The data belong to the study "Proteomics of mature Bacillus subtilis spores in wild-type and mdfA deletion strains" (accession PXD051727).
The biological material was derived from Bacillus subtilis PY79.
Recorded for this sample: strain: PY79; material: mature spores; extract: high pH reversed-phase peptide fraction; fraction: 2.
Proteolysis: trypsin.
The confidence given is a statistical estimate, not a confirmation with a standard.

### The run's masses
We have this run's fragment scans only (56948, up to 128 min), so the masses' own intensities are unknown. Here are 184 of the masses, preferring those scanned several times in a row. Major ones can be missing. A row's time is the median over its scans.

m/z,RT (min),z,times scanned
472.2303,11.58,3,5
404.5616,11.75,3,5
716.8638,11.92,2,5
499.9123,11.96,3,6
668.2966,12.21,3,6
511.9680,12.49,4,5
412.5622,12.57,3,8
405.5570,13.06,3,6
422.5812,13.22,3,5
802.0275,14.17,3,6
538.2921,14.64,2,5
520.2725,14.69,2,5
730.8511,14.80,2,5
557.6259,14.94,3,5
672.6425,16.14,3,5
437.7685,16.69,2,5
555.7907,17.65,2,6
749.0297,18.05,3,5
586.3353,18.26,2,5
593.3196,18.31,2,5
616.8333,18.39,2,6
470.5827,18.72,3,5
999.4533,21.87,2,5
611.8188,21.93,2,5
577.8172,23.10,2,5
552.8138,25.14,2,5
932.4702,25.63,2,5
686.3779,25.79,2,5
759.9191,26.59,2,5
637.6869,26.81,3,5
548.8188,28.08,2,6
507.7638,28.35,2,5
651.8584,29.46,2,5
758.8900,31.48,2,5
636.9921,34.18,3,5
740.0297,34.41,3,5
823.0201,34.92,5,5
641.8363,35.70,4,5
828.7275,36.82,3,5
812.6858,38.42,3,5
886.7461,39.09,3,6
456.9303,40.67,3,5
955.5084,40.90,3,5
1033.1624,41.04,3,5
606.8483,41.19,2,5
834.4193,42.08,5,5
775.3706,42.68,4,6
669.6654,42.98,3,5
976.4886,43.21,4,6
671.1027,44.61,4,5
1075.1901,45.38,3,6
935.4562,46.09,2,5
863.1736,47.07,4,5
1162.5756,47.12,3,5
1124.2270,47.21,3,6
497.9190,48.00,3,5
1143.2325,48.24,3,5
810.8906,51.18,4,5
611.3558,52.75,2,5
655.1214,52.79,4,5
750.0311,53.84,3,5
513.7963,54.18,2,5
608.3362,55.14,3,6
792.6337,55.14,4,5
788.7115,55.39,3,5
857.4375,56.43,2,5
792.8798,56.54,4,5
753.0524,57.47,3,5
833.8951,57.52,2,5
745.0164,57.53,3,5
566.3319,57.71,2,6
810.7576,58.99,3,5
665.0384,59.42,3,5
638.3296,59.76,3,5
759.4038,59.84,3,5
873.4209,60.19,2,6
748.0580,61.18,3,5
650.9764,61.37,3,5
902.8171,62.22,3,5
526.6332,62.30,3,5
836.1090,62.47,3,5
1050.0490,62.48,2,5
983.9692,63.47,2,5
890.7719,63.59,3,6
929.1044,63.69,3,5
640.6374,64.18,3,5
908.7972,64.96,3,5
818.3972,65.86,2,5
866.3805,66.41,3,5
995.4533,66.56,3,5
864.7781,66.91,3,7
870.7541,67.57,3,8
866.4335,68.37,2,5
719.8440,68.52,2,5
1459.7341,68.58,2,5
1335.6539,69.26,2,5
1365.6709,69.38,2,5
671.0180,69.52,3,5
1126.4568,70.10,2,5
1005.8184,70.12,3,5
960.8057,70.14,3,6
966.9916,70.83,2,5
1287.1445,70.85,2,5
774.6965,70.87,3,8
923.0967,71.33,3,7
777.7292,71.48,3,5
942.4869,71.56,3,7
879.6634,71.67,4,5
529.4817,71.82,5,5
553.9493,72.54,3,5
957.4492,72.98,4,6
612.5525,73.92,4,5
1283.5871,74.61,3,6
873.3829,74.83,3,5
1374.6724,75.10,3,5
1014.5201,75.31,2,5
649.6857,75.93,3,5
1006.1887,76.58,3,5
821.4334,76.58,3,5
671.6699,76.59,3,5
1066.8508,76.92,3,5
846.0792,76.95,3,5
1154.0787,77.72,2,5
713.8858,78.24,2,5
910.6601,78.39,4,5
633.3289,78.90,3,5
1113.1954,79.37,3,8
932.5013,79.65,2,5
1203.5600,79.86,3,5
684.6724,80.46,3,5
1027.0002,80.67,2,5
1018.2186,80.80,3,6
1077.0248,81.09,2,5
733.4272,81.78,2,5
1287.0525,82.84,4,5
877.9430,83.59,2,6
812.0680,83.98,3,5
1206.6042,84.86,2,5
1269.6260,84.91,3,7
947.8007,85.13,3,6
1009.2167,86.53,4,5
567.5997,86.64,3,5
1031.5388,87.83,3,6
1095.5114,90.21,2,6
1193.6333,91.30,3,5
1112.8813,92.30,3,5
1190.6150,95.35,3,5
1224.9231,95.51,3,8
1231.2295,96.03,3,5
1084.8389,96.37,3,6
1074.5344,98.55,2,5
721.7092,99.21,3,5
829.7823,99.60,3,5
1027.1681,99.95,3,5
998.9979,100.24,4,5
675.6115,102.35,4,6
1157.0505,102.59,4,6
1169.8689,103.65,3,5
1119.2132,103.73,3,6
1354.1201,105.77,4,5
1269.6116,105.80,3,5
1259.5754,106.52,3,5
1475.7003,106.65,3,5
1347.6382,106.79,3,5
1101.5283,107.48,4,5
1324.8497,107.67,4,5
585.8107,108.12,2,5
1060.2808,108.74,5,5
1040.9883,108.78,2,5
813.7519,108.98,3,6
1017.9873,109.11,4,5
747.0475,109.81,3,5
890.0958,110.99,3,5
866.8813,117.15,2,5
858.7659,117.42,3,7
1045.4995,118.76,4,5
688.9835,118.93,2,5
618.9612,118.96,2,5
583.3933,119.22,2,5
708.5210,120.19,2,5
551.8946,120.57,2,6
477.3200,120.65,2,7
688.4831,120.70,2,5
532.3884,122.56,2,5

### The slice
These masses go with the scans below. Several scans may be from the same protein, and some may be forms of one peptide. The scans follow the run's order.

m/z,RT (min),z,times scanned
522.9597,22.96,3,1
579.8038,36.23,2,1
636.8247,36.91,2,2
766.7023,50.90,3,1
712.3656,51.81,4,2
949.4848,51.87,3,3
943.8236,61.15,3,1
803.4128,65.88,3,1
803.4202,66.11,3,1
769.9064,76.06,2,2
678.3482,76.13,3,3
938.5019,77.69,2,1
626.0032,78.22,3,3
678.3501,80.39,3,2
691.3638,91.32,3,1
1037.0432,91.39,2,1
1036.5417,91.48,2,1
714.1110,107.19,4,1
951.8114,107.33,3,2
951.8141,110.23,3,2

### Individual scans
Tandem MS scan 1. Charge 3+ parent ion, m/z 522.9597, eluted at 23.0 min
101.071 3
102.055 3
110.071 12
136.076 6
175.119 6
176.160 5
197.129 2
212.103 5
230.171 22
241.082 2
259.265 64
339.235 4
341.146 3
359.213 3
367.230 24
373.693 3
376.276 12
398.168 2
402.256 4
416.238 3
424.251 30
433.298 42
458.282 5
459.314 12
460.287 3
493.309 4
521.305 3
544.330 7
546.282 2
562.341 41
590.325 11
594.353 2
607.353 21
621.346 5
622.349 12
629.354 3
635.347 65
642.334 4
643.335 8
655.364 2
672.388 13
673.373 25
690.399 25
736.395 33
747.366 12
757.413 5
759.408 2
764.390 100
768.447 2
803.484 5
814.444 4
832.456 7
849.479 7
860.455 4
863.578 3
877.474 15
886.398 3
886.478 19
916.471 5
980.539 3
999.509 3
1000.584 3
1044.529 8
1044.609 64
Proposed peptides:
1) (tmt)-HGPNELQEGK(tmt): 99%
Peaks accounted for: 376.276 y1; 433.298 y2; 562.341 y3; 690.399 y4; 803.484 y5; 367.230 b1; 424.251 b2; 521.305 b3; 635.347 b4; 764.390 b5; 877.474 b6; 544.330 y3-18; 672.388 y4-18; 673.373 y4-17; 747.366 b5-17; 373.693 b5-18^2+; 860.455 b6-17; 339.235 a1; 493.309 a3; 607.353 a4; 736.395 a5; 849.479 a6; 212.103 internal PN; 341.146 internal PNE; 398.168 internal GPNE; 101.071 Imm-Q; 102.055 Imm-E; 110.071 Imm-H; 230.171 cleaved tag

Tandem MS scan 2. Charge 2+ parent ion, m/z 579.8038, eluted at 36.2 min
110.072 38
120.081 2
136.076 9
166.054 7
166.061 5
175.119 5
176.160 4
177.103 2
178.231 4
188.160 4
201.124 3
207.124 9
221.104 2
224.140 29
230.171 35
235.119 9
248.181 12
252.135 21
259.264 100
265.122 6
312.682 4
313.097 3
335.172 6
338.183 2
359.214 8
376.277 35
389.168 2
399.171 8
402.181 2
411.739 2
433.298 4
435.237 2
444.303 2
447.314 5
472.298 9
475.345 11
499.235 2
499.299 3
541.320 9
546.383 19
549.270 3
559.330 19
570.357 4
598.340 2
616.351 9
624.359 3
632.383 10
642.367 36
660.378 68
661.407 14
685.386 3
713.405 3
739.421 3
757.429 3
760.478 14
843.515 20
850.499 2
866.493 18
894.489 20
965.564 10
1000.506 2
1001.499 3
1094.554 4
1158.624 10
Proposed peptides:
1) (tmt)-ELSTPHVM(ox): 99%
Peaks accounted for: 166.054 y1; 265.122 y2; 402.181 y3; 499.235 y4; 359.214 b1; 472.298 b2; 559.330 b3; 660.378 b4; 757.429 b5; 894.489 b6; 201.124 y2-64; 338.183 y3-64; 435.237 y4-64; 541.320 b3-18; 642.367 b4-18; 739.421 b5-18; 444.303 a2; 632.383 a4; 866.493 a6; 110.072 Imm-H; 230.171 cleaved tag

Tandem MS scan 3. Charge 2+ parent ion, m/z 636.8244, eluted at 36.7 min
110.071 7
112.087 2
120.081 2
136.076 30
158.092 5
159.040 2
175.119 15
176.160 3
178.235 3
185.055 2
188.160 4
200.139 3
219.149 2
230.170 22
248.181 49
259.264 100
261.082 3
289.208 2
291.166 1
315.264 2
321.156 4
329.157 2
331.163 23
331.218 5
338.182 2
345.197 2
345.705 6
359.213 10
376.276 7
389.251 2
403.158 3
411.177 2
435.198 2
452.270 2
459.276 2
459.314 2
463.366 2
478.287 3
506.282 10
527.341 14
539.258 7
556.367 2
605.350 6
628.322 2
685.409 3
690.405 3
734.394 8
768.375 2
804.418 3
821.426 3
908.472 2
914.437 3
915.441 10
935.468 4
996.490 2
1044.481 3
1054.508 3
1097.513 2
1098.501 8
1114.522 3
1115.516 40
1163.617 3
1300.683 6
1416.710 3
Proposed peptides:
1) (tmt)-EFVESNYR: 99%
Peaks accounted for: 175.119 y1; 338.182 y2; 539.258 y4; 914.437 y7; 359.213 b1; 506.282 b2; 605.350 b3; 734.394 b4; 821.426 b5; 935.468 b6; 158.092 y1-17; 321.156 y2-17; 435.198 y3-17; 331.218 a1; 478.287 a2; 112.087 Imm-R-17; 120.081 Imm-F; 136.076 Imm-Y; 230.170 cleaved tag

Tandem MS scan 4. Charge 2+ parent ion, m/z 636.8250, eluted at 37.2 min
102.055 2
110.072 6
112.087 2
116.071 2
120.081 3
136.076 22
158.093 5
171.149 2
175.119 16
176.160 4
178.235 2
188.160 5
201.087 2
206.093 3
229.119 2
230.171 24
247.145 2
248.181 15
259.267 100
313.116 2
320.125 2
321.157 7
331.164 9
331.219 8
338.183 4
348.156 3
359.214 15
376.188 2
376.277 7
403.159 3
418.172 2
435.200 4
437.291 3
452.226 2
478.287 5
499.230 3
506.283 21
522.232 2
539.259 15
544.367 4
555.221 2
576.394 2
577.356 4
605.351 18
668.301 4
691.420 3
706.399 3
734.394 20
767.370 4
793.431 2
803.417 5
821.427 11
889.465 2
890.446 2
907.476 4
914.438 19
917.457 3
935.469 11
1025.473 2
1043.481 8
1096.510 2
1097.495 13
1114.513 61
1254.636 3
The same precursor as scan 3. Recurring here: scan 3's b3, b4, b5, b6, y1, y2, y4 and y7.
Proposed peptides:
1) (tmt)-EFVESNYR: 99%
Peaks accounted for: 175.119 y1; 338.183 y2; 452.226 y3; 539.259 y4; 668.301 y5; 767.370 y6; 914.438 y7; 359.214 b1; 506.283 b2; 605.351 b3; 734.394 b4; 821.427 b5; 935.469 b6; 158.093 y1-17; 321.157 y2-17; 435.200 y3-17; 522.232 y4-17; 803.417 b5-18; 917.457 b6-18; 331.219 a1; 478.287 a2; 577.356 a3; 706.399 a4; 793.431 a5; 907.476 a6; 229.119 internal VE; 247.145 internal FV; 376.188 internal FVE; 102.055 Imm-E; 112.087 Imm-R-17; 120.081 Imm-F; 136.076 Imm-Y; 230.171 cleaved tag

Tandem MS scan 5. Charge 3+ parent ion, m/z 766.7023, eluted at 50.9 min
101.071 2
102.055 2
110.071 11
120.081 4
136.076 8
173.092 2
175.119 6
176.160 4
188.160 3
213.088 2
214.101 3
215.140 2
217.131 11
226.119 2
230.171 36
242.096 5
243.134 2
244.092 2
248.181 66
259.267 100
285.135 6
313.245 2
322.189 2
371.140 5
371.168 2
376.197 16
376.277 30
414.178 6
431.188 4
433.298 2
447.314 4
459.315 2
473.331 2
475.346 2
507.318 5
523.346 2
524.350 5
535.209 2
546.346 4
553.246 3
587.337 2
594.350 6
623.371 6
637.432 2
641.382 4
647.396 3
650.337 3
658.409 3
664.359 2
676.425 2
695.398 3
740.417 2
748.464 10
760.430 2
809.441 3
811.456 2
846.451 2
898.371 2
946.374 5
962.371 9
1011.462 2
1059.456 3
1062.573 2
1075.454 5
Proposed peptides:
1) FHEM(ox)GQTDLLEATNTSMK(tmt): 99%
Peaks accounted for: 376.277 y1; 507.318 y2; 594.350 y3; 695.398 y4; 809.441 y5; 285.135 b2; 414.178 b3; 962.371 b8; 1075.454 b9; 898.371 b8-64; 1011.462 b9-64; 101.071 Imm-Q; 102.055 Imm-E; 110.071 Imm-H; 120.081 Imm-F; 230.171 cleaved tag

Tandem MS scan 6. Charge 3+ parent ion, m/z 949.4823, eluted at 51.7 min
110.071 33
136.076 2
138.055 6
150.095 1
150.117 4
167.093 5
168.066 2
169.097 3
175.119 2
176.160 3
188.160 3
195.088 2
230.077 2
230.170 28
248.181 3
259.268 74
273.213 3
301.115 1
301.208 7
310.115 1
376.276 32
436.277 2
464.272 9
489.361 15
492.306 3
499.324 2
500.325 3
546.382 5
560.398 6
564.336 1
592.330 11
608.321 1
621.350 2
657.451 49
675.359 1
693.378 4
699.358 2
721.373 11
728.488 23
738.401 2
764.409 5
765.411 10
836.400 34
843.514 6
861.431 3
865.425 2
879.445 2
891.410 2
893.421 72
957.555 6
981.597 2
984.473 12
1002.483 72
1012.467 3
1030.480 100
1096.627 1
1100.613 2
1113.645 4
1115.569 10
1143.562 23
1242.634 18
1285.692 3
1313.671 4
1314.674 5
Proposed peptides:
1) (tmt)-AYQEN(deam)GHIVAM(ox)TGDGVNDAPAIK(tmt): 99%
Peaks accounted for: 376.276 y1; 489.361 y2; 560.398 y3; 657.451 y4; 728.488 y5; 843.514 y6; 957.555 y7; 1113.645 y9; 1285.692 y11; 301.208 b1; 464.272 b2; 592.330 b3; 721.373 b4; 836.400 b5; 893.421 b6; 1030.480 b7; 1143.562 b8; 1242.634 b9; 1313.671 b10; 1096.627 y9-17; 1012.467 b7-18; 273.213 a1; 436.277 a2; 564.336 a3; 693.378 a4; 865.425 a6; 1002.483 a7; 1115.569 a8; 167.093 internal GH-28; 169.097 internal AP; 195.088 internal GH; 230.077 internal ND; 301.115 internal NDA; 310.115 internal N(deam)GH; 110.071 Imm-H; 136.076 Imm-Y; 230.170 cleaved tag; 1314.674 b10 isotope

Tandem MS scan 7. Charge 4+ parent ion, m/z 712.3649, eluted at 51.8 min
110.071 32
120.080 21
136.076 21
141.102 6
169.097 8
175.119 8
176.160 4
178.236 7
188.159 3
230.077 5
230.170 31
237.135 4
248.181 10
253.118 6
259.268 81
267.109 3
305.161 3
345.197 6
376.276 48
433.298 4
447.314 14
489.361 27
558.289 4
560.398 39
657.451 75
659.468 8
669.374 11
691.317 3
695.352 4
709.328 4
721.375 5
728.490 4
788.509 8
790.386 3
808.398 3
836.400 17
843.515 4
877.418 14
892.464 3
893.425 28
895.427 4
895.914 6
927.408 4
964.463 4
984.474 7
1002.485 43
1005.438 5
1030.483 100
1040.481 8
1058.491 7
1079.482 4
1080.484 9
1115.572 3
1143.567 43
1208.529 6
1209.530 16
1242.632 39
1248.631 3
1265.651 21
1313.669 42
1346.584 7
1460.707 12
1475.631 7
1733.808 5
Same neutral mass as scan 6, at another charge and at about the same time. Recurring here: that scan's b9, b10, y1, y2, y3, y4, y5 and y6.
Proposed peptides:
1) (tmt)-AYQEN(deam)GHIVAM(ox)TGDGVNDAPAIK(tmt): 99%
Peaks accounted for: 376.276 y1; 489.361 y2; 560.398 y3; 657.451 y4; 728.490 y5; 843.515 y6; 721.375 b4; 836.400 b5; 893.425 b6; 1030.483 b7; 1143.567 b8; 1242.632 b9; 1313.669 b10; 1460.707 b11; 1733.808 b14; 895.914 b15^2+; 1002.485 a7; 1115.572 a8; 141.102 internal AP-28; 169.097 internal AP; 230.077 internal ND; 110.071 Imm-H; 136.076 Imm-Y; 230.170 cleaved tag

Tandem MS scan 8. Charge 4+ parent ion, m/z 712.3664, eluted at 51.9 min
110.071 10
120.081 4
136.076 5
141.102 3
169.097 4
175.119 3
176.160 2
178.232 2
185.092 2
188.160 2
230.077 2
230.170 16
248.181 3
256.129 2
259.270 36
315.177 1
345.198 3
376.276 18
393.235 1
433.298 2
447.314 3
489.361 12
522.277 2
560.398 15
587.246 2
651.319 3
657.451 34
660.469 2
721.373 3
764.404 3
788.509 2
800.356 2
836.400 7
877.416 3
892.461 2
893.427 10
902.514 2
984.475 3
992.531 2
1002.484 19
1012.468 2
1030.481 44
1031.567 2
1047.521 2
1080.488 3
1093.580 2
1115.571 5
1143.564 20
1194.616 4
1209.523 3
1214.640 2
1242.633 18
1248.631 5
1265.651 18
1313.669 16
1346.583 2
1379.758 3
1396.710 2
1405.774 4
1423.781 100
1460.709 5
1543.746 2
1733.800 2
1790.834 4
Same precursor as scan 7 and at about the same time. Recurring here: scan 7's b9, b10, b11, b14, y1, y2, y3 and y4.
Proposed peptides:
1) (tmt)-AYQEN(deam)GHIVAM(ox)TGDGVNDAPAIK(tmt): 98%
Peaks accounted for: 376.276 y1; 489.361 y2; 560.398 y3; 657.451 y4; 721.373 b4; 836.400 b5; 893.427 b6; 1030.481 b7; 1143.564 b8; 1242.633 b9; 1313.669 b10; 1460.709 b11; 1733.800 b14; 1790.834 b15; 1012.468 b7-18; 1396.710 b11-64; 1543.746 b12-18; 1002.484 a7; 1115.571 a8; 1214.640 a9; 141.102 internal AP-28; 169.097 internal AP; 230.077 internal ND; 110.071 Imm-H; 136.076 Imm-Y; 230.170 cleaved tag

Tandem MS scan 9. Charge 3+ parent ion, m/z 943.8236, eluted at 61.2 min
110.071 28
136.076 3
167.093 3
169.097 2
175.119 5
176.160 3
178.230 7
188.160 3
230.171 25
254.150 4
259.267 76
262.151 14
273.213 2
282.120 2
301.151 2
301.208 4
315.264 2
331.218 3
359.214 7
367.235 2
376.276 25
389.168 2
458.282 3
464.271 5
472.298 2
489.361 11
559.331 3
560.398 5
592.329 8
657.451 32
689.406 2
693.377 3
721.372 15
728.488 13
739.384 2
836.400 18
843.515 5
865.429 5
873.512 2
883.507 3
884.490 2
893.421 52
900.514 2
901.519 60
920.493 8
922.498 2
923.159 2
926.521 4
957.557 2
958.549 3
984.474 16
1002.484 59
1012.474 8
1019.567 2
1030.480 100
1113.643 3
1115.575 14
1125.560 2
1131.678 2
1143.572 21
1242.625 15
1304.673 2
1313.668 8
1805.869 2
Compared with scan 6, the neutral mass is about 16.98 Da lighter. The peaks in common include that scan's y1, y2, y3, y4, y5, y6, y7 and y9.
Proposed peptides:
1) (tmt)-AYQENGHIVAMTGDGVNDAPAIK(tmt): 99%
Peaks accounted for: 376.276 y1; 489.361 y2; 560.398 y3; 657.451 y4; 728.488 y5; 843.515 y6; 957.557 y7; 1113.643 y9; 301.208 b1; 464.271 b2; 592.329 b3; 721.372 b4; 1012.474 b7-17; 1125.560 b8-17; 273.213 a1; 693.377 a4; 110.071 Imm-H; 136.076 Imm-Y; 230.171 cleaved tag

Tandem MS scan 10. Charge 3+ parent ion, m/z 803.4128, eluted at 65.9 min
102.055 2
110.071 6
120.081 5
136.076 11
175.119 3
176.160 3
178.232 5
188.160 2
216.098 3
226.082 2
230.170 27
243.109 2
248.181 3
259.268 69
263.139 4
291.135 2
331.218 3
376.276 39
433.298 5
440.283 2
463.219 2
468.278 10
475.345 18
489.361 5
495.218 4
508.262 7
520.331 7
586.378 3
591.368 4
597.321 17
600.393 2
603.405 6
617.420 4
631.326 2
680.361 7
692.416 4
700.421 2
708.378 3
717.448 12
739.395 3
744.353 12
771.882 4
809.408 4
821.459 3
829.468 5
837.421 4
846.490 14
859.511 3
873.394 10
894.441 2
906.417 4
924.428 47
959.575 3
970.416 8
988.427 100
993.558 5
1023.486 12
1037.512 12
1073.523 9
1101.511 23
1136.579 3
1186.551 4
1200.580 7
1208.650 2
Proposed peptides:
1) (tmt)-THEM(ox)EDLVNTFENQVK(tmt): 99%
Peaks accounted for: 376.276 y1; 475.345 y2; 603.405 y3; 717.448 y4; 846.490 y5; 993.558 y6; 1208.650 y8; 331.218 b1; 468.278 b2; 597.321 b3; 744.353 b4; 873.394 b5; 988.427 b6; 1101.511 b7; 1200.580 b8; 586.378 y3-17; 700.421 y4-17; 829.468 y5-17; 680.361 b4-64; 924.428 b6-64; 970.416 b6-18; 1037.512 b7-64; 1136.579 b8-64; 440.283 a2; 1073.523 a7; 216.098 internal NT; 243.109 internal NQ; 102.055 Imm-E; 110.071 Imm-H; 120.081 Imm-F; 230.170 cleaved tag

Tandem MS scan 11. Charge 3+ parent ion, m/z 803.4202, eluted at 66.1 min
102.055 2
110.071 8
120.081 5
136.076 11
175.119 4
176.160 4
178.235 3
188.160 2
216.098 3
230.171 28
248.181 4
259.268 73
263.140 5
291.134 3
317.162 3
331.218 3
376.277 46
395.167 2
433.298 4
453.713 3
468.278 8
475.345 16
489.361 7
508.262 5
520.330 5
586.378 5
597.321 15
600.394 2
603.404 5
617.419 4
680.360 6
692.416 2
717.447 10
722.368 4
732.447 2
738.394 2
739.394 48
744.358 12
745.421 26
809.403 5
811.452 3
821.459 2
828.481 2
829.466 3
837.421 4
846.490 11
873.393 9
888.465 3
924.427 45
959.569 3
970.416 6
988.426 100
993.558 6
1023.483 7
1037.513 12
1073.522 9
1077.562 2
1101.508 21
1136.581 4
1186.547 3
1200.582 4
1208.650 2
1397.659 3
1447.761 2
The same precursor as scan 10 and at about the same time. Shared peaks include that scan's b8, y1, y2, y3, y4, y5, y6 and y8.
Proposed peptides:
1) (tmt)-THEM(ox)EDLVNTFENQVK(tmt): 90%
Peaks accounted for: 376.277 y1; 475.345 y2; 603.404 y3; 717.447 y4; 846.490 y5; 993.558 y6; 1208.650 y8; 331.218 b1; 468.278 b2; 597.321 b3; 744.358 b4; 873.393 b5; 988.426 b6; 1101.508 b7; 1200.582 b8; 586.378 y3-17; 828.481 y5-18; 829.466 y5-17; 680.360 b4-64; 809.403 b5-64; 924.427 b6-64; 970.416 b6-18; 1037.513 b7-64; 1136.581 b8-64; 1397.659 b10-18; 1073.522 a7; 216.098 internal NT; 102.055 Imm-E; 110.071 Imm-H; 120.081 Imm-F; 230.171 cleaved tag

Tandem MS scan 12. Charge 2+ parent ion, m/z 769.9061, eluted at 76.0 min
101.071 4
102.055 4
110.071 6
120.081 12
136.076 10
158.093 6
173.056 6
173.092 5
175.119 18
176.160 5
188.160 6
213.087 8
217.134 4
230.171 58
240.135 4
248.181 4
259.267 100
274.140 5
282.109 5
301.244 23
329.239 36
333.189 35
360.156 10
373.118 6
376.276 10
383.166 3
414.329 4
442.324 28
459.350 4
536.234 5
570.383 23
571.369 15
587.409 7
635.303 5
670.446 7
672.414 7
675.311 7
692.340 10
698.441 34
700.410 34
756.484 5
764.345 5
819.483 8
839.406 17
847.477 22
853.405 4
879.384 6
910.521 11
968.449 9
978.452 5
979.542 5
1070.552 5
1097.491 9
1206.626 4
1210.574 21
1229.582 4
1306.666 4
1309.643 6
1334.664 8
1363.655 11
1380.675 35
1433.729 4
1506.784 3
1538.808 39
Proposed peptides:
1) (tmt)-VIEEFPFDSAR: 99%
Peaks accounted for: 175.119 y1; 333.189 y3; 692.340 y6; 839.406 y7; 968.449 y8; 1097.491 y9; 1210.574 y10; 329.239 b1; 442.324 b2; 571.369 b3; 700.410 b4; 847.477 b5; 1206.626 b8; 158.093 y1-17; 675.311 y6-17; 301.244 a1; 414.329 a2; 672.414 a4; 819.483 a5; 1538.808 precursor; 360.156 internal PFD; 102.055 Imm-E; 120.081 Imm-F; 230.171 cleaved tag

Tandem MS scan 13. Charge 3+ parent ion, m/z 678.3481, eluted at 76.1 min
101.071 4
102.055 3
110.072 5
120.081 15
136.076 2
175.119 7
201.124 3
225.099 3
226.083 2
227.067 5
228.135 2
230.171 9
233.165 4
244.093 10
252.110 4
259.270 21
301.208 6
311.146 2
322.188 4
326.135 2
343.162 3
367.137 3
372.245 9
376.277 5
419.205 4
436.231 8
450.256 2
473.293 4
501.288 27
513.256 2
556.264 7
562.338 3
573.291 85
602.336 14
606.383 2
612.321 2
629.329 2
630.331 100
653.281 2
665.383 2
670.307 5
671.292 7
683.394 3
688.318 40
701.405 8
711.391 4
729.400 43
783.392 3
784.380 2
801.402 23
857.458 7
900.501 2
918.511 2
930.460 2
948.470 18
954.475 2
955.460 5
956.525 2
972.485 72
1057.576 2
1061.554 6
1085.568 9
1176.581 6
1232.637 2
Proposed peptides:
1) (tmt)-AAEEVQDLFIN(deam)HNFR: 99%
Peaks accounted for: 175.119 y1; 322.188 y2; 436.231 y3; 573.291 y4; 688.318 y5; 801.402 y6; 948.470 y7; 1061.554 y8; 1176.581 y9; 301.208 b1; 372.245 b2; 501.288 b3; 630.331 b4; 729.400 b5; 857.458 b6; 972.485 b7; 1085.568 b8; 1232.637 b9; 419.205 y3-17; 556.264 y4-17; 671.292 y5-17; 784.380 y6-17; 612.321 b4-18; 711.391 b5-18; 954.475 b7-18; 955.460 b7-17; 473.293 a3; 602.336 a4; 701.405 a5; 1057.576 a8; 228.135 internal VQ; 244.093 internal QD; 252.110 internal HN; 343.162 internal VQD; 367.137 internal N(deam)HN; 101.071 Imm-Q; 102.055 Imm-E; 110.072 Imm-H; 120.081 Imm-F; 230.171 cleaved tag

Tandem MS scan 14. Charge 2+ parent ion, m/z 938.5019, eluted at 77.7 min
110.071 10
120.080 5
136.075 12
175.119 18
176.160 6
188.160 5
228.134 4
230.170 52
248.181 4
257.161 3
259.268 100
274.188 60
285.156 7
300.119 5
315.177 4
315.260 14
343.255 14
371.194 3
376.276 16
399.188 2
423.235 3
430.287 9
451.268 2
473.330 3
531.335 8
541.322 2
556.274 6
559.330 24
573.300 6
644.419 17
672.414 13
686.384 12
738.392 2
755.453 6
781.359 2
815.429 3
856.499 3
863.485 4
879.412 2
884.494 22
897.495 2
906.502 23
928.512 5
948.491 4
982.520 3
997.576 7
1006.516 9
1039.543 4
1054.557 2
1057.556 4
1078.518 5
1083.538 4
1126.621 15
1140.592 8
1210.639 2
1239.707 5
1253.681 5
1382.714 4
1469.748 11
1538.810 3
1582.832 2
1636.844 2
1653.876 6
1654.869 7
Proposed peptides:
1) (tmt)-ISEIM(ox)EIELPSDVR: 99%
Peaks accounted for: 175.119 y1; 274.188 y2; 573.300 y5; 686.384 y6; 815.429 y7; 928.512 y8; 1057.556 y9; 343.255 b1; 430.287 b2; 559.330 b3; 672.414 b4; 948.491 b6; 257.161 y2-17; 556.274 y5-17; 1039.543 y9-18; 1140.592 y10-64; 1253.681 y11-64; 1382.714 y12-64; 1469.748 y13-64; 541.322 b3-18; 755.453 b5-64; 884.494 b6-64; 997.576 b7-64; 1126.621 b8-64; 1239.707 b9-64; 1538.810 b12-64; 315.260 a1; 531.335 a3; 644.419 a4; 906.502 precursor-64^2+; 300.119 internal PSD; 399.188 internal PSDV; 230.170 cleaved tag

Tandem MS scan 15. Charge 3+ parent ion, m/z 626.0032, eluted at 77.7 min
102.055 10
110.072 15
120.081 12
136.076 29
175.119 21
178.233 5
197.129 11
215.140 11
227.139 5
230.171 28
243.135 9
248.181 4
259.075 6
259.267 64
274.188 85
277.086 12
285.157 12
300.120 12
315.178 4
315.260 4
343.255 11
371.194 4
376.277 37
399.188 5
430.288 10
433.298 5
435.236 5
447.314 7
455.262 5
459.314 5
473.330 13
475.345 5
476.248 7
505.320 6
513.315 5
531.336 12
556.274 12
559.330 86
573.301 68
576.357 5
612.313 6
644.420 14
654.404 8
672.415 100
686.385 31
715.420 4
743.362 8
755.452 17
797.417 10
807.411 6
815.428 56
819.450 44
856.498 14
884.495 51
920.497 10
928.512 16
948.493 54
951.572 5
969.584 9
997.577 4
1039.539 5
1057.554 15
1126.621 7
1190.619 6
Same neutral mass as scan 14, in a different charge state and at about the same time. Shared peaks include that scan's b6, y1, y2, y5, y6, y7, y8 and y9.
Proposed peptides:
1) (tmt)-ISEIM(ox)EIELPSDVR: 99%
Peaks accounted for: 175.119 y1; 274.188 y2; 476.248 y4; 573.301 y5; 686.385 y6; 815.428 y7; 928.512 y8; 1057.554 y9; 343.255 b1; 430.288 b2; 559.330 b3; 672.415 b4; 819.450 b5; 948.493 b6; 1190.619 b8; 556.274 y5-17; 797.417 y7-18; 1039.539 y9-18; 654.404 b4-18; 755.452 b5-64; 884.495 b6-64; 997.577 b7-64; 1126.621 b8-64; 315.260 a1; 531.336 a3; 644.420 a4; 920.497 a6; 215.140 internal EI-28; 243.135 internal EI; 259.075 internal M(ox)E-18; 277.086 internal M(ox)E; 300.120 internal PSD; 399.188 internal PSDV; 102.055 Imm-E; 230.171 cleaved tag

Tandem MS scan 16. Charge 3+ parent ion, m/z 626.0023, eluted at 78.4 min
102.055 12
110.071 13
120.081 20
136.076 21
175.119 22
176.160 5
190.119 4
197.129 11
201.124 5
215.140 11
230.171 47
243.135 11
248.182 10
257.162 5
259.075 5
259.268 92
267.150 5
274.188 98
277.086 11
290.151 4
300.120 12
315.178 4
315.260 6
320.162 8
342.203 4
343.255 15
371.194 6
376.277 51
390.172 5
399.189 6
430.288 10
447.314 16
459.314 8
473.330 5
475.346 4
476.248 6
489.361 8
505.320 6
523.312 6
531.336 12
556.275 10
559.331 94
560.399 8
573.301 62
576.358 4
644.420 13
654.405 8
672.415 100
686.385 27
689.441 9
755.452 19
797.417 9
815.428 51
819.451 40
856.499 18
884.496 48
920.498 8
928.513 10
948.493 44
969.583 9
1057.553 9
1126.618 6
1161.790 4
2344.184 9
The same precursor as scan 15. Shared peaks include scan 15's y1, y2, y4, y5, y6, y7, y8 and y9.
Proposed peptides:
1) (tmt)-ISEIM(ox)EIELPSDVR: 99%
Peaks accounted for: 175.119 y1; 274.188 y2; 476.248 y4; 573.301 y5; 686.385 y6; 815.428 y7; 928.513 y8; 1057.553 y9; 343.255 b1; 430.288 b2; 559.331 b3; 672.415 b4; 819.451 b5; 948.493 b6; 257.162 y2-17; 556.275 y5-17; 797.417 y7-18; 654.405 b4-18; 755.452 b5-64; 884.496 b6-64; 1126.618 b8-64; 315.260 a1; 531.336 a3; 644.420 a4; 920.498 a6; 215.140 internal EI-28; 243.135 internal EI; 259.075 internal M(ox)E-18; 277.086 internal M(ox)E; 300.120 internal PSD; 390.172 internal EIM(ox); 399.189 internal PSDV; 102.055 Imm-E; 230.171 cleaved tag

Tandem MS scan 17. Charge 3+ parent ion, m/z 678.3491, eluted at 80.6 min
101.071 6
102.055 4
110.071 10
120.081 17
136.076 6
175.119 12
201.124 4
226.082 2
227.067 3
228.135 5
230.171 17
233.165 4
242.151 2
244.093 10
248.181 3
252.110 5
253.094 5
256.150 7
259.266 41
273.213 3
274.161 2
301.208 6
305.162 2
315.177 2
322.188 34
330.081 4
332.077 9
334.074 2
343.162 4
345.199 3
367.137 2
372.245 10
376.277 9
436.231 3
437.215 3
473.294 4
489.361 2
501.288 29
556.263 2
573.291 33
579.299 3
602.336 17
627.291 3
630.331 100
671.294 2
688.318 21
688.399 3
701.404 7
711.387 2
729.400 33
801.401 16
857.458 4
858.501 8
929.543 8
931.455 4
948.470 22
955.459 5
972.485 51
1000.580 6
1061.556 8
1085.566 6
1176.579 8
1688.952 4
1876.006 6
Same precursor as scan 13, but 5 min later. Recurring here: that scan's y2, y3, y4, y5, y6, y7, y8 and y9.
Proposed peptides:
1) (tmt)-AAEEVQDLFIN(deam)HNFR: 98%
Peaks accounted for: 175.119 y1; 322.188 y2; 436.231 y3; 573.291 y4; 688.318 y5; 801.401 y6; 948.470 y7; 1061.556 y8; 1176.579 y9; 301.208 b1; 372.245 b2; 501.288 b3; 630.331 b4; 729.400 b5; 857.458 b6; 972.485 b7; 1085.566 b8; 305.162 y2-17; 556.263 y4-17; 671.294 y5-17; 711.387 b5-18; 955.459 b7-17; 273.213 a1; 473.294 a3; 602.336 a4; 701.404 a5; 228.135 internal VQ; 244.093 internal QD; 252.110 internal HN; 253.094 internal N(deam)H; 343.162 internal VQD; 367.137 internal N(deam)HN; 101.071 Imm-Q; 102.055 Imm-E; 110.071 Imm-H; 120.081 Imm-F; 230.171 cleaved tag

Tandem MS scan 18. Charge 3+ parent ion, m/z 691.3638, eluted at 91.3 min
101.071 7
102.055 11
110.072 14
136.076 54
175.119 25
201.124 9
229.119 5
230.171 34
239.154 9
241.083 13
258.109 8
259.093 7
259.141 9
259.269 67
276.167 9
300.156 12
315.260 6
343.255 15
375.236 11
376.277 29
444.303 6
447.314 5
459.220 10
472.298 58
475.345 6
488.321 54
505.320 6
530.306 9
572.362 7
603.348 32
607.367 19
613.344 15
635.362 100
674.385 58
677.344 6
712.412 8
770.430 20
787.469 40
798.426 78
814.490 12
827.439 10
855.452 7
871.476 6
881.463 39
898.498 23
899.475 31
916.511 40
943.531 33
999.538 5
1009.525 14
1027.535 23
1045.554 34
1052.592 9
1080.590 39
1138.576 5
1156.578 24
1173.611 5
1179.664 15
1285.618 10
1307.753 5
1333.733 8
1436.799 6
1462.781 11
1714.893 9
Proposed peptides:
1) (tmt)-LEYYTQEELADIVTR: 99%
Peaks accounted for: 175.119 y1; 276.167 y2; 375.236 y3; 488.321 y4; 603.348 y5; 674.385 y6; 787.469 y7; 916.511 y8; 1045.554 y9; 1173.611 y10; 343.255 b1; 472.298 b2; 635.362 b3; 798.426 b4; 899.475 b5; 1027.535 b6; 1156.578 b7; 1285.618 b8; 259.141 y2-17; 898.498 y8-18; 881.463 b5-18; 1009.525 b6-18; 315.260 a1; 444.303 a2; 607.367 a3; 770.430 a4; 871.476 a5; 999.538 a6; 201.124 internal VT; 229.119 internal DI; 241.083 internal EE-18; 258.109 internal QE; 259.093 internal EE; 300.156 internal LAD; 101.071 Imm-Q; 102.055 Imm-E; 136.076 Imm-Y; 230.171 cleaved tag

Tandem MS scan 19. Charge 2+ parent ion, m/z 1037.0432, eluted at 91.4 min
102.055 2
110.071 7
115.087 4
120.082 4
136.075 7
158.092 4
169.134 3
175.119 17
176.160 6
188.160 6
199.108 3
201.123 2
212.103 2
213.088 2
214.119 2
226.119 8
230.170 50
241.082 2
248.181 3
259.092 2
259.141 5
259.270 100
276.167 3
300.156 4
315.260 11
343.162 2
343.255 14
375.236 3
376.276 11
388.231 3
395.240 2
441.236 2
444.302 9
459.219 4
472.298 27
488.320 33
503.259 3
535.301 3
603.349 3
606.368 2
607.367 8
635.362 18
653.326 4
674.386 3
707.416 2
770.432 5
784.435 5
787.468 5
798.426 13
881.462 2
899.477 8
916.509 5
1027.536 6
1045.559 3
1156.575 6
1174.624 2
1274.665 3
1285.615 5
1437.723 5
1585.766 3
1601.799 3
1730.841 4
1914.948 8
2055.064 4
Proposed peptides:
1) (tmt)-LEYYTQEELADIVTR at M+1: 99%
Peaks accounted for: 175.119 y1; 276.167 y2; 375.236 y3; 488.320 y4; 603.349 y5; 674.386 y6; 787.468 y7; 916.509 y8; 1045.559 y9; 1274.665 y11; 1437.723 y12; 343.255 b1; 472.298 b2; 635.362 b3; 798.426 b4; 899.477 b5; 1027.536 b6; 1156.575 b7; 1285.615 b8; 158.092 y1-17; 259.141 y2-17; 881.462 b5-18; 315.260 a1; 444.302 a2; 607.367 a3; 770.432 a4; 201.123 internal VT; 241.082 internal EE-18; 259.092 internal EE; 300.156 internal LAD; 102.055 Imm-E; 136.075 Imm-Y; 230.170 cleaved tag

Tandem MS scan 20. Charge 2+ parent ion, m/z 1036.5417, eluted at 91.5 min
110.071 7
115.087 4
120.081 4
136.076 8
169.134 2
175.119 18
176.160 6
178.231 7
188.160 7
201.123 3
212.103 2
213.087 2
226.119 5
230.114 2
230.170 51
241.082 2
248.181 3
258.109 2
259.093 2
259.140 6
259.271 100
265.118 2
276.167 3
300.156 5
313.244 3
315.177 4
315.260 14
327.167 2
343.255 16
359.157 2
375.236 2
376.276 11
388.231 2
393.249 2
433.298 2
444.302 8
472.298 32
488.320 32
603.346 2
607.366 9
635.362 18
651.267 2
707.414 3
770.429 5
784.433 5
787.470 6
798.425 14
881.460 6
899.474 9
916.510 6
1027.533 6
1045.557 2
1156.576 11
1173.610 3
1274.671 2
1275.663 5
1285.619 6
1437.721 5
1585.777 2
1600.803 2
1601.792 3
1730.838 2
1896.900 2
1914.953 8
The same neutral mass as scan 18, in a different charge state and at about the same time. The peaks in common include scan 18's y2, y3, y4, y5, y7, y8, y9 and y10.
Proposed peptides:
1) (tmt)-LEYYTQEELADIVTR: 99%
Peaks accounted for: 175.119 y1; 276.167 y2; 375.236 y3; 488.320 y4; 603.346 y5; 787.470 y7; 916.510 y8; 1045.557 y9; 1173.610 y10; 1274.671 y11; 1437.721 y12; 1600.803 y13; 343.255 b1; 472.298 b2; 635.362 b3; 798.425 b4; 899.474 b5; 1027.533 b6; 1156.576 b7; 1285.619 b8; 259.140 y2-17; 881.460 b5-18; 315.260 a1; 444.302 a2; 607.366 a3; 770.429 a4; 201.123 internal VT; 212.103 internal TQ-18; 230.114 internal TQ; 241.082 internal EE-18; 258.109 internal QE; 259.093 internal EE; 265.118 internal YT; 300.156 internal LAD; 359.157 internal TQE; 136.076 Imm-Y; 230.170 cleaved tag

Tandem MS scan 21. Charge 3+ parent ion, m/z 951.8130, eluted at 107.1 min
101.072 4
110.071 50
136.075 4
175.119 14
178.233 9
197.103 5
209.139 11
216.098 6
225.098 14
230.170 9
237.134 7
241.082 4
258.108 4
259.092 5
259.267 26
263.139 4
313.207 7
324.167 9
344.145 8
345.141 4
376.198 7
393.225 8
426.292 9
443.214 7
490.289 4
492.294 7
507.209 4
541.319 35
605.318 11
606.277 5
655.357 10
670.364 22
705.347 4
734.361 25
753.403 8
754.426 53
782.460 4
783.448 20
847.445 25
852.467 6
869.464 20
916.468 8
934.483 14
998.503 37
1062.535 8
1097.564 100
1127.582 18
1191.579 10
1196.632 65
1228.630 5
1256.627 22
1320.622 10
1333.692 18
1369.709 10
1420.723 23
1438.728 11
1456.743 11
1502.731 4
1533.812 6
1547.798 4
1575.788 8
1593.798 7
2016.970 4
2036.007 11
Proposed peptides:
1) (tmt)-M(ox)LN(deam)ELSQEELSHVVEDVYVFAR: 99%
Peaks accounted for: 175.119 y1; 393.225 y3; 492.294 y4; 655.357 y5; 754.426 y6; 998.503 y8; 1097.564 y9; 1196.632 y10; 1333.692 y11; 1420.723 y12; 1533.812 y13; 490.289 b2; 605.318 b3; 734.361 b4; 847.445 b5; 934.483 b6; 1062.535 b7; 1191.579 b8; 1320.622 b9; 376.198 y3-17; 426.292 b2-64; 541.319 b3-64; 670.364 b4-64; 783.448 b5-64; 916.468 b6-18; 1127.582 b8-64; 1256.627 b9-64; 1369.709 b10-64; 1456.743 b11-64; 1502.731 b11-18; 1593.798 b12-64; 2036.007 b16-64; 197.103 internal SH-28; 209.139 internal HV-28; 216.098 internal SQ; 225.098 internal SH; 237.134 internal HV; 241.082 internal EE-18; 258.108 internal QE; 259.092 internal EE; 263.139 internal VY; 324.167 internal SHV; 344.145 internal VED; 345.141 internal SQE; 443.214 internal VVED; 507.209 internal EDVY; 101.072 Imm-Q; 110.071 Imm-H; 136.075 Imm-Y; 230.170 cleaved tag

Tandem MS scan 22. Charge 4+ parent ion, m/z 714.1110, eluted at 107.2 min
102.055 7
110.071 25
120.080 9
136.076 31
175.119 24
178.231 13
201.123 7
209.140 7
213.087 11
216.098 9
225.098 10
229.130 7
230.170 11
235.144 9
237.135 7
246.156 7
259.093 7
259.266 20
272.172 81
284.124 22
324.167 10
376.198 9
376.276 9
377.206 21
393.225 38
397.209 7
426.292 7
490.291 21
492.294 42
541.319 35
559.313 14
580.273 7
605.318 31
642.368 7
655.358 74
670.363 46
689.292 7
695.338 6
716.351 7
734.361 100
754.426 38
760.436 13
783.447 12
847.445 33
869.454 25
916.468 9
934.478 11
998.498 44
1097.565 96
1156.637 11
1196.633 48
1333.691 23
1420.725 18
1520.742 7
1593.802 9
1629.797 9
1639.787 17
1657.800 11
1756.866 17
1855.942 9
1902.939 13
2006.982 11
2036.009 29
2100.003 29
Same neutral mass as scan 21, in a different charge state and at about the same time. Recurring here: scan 21's y4, y5, y6, y8, y9, y10, y11 and y12.
Proposed peptides:
1) (tmt)-M(ox)LN(deam)ELSQEELSHVVEDVYVFAR: 99%
Peaks accounted for: 175.119 y1; 246.156 y2; 393.225 y3; 492.294 y4; 655.358 y5; 754.426 y6; 869.454 y7; 998.498 y8; 1097.565 y9; 1196.633 y10; 1333.691 y11; 1420.725 y12; 2006.982 y17; 377.206 b1; 490.291 b2; 605.318 b3; 734.361 b4; 847.445 b5; 934.478 b6; 1520.742 b11; 1657.800 b12; 1756.866 b13; 1855.942 b14; 2100.003 b16; 229.130 y2-17; 376.198 y3-17; 1902.939 y16-17; 426.292 b2-64; 541.319 b3-64; 670.363 b4-64; 716.351 b4-18; 783.447 b5-64; 916.468 b6-18; 1593.802 b12-64; 1639.787 b12-18; 2036.009 b16-64; 1629.797 a12; 201.123 internal LS; 209.140 internal HV-28; 216.098 internal SQ; 225.098 internal SH; 237.135 internal HV; 259.093 internal EE; 324.167 internal SHV; 102.055 Imm-E; 110.071 Imm-H; 120.080 Imm-F; 136.076 Imm-Y; 230.170 cleaved tag

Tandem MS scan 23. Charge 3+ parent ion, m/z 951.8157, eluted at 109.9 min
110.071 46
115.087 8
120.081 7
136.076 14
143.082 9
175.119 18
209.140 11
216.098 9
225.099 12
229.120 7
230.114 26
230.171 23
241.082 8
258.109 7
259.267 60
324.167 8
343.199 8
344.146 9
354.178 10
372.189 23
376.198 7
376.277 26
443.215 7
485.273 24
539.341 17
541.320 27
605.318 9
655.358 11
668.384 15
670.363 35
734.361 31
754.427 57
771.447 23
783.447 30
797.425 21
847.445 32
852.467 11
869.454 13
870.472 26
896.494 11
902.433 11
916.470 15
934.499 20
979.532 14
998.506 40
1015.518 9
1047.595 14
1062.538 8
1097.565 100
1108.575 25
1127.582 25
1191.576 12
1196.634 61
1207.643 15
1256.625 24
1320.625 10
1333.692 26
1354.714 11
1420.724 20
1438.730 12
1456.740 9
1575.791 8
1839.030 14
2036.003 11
Same precursor as scan 21, but 3 min later. The peaks in common include that scan's y1, y5, y6, y8, y9, y10, y11 and y12.
Proposed peptides:
1) (tmt)-M(ox)LN(deam)ELSQEELSHVVEDVYVFAR: 98%
Peaks accounted for: 175.119 y1; 655.358 y5; 754.427 y6; 869.454 y7; 998.506 y8; 1097.565 y9; 1196.634 y10; 1333.692 y11; 1420.724 y12; 605.318 b3; 734.361 b4; 847.445 b5; 1062.538 b7; 1191.576 b8; 1320.625 b9; 376.198 y3-17; 541.320 b3-64; 670.363 b4-64; 783.447 b5-64; 916.470 b6-18; 1127.582 b8-64; 1256.625 b9-64; 1456.740 b11-64; 2036.003 b16-64; 216.098 internal SQ; 225.099 internal SH; 229.120 internal LN(deam); 230.114 internal QE-28; 258.109 internal QE; 324.167 internal SHV; 344.146 internal VED; 443.215 internal VVED; 110.071 Imm-H; 120.081 Imm-F; 136.076 Imm-Y; 230.171 cleaved tag

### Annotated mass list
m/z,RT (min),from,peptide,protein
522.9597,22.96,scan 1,(tmt)-HGPNELQEGK(tmt),yloB
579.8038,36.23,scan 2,(tmt)-ELSTPHVM(ox),yloB
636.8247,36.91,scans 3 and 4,(tmt)-EFVESNYR,yloB
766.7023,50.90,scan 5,FHEM(ox)GQTDLLEATNTSMK(tmt),yloB
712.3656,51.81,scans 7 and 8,(tmt)-AYQEN(deam)GHIVAM(ox)TGDGVNDAPAIK(tmt),yloB
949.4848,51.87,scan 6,(tmt)-AYQEN(deam)GHIVAM(ox)TGDGVNDAPAIK(tmt),yloB
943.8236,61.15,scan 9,(tmt)-AYQENGHIVAMTGDGVNDAPAIK(tmt),yloB
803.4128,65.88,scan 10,(tmt)-THEM(ox)EDLVNTFENQVK(tmt),gpsA
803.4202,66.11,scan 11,(tmt)-THEM(ox)EDLVNTFENQVK(tmt),gpsA
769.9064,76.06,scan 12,(tmt)-VIEEFPFDSAR,yloB
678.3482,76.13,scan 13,(tmt)-AAEEVQDLFIN(deam)HNFR,gpsA
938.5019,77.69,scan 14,(tmt)-ISEIM(ox)EIELPSDVR,gpsA
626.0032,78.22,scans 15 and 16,(tmt)-ISEIM(ox)EIELPSDVR,gpsA
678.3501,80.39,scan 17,(tmt)-AAEEVQDLFIN(deam)HNFR,gpsA
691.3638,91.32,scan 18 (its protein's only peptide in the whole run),(tmt)-LEYYTQEELADIVTR,ruvB (rests on one peptide)
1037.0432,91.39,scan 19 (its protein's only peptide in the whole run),(tmt)-LEYYTQEELADIVTR at M+1,ruvB (rests on one peptide)
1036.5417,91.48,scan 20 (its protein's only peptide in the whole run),(tmt)-LEYYTQEELADIVTR,ruvB (rests on one peptide)
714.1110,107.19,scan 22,(tmt)-M(ox)LN(deam)ELSQEELSHVVEDVYVFAR,yloB
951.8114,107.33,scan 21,(tmt)-M(ox)LN(deam)ELSQEELSHVVEDVYVFAR,yloB
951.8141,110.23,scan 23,(tmt)-M(ox)LN(deam)ELSQEELSHVVEDVYVFAR,yloB

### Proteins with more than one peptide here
- Scans 1, 2, 3, 4, 5, 6, 7, 8, 9, 12, 21, 22 and 23: 7 peptides of Calcium-transporting ATPase (yloB, O34431). These scans cover residues 3-20, 35-44, 110-117, 421-439, 587-608 and 620-642 of its 890 residues.
- Scans 10, 11, 13, 14, 15, 16 and 17: 3 peptides of Glycerol-3-phosphate dehydrogenase [NAD(P)+] (gpsA, P46919). These scans cover residues 116-129, 161-175 and 330-345 of its 345 residues.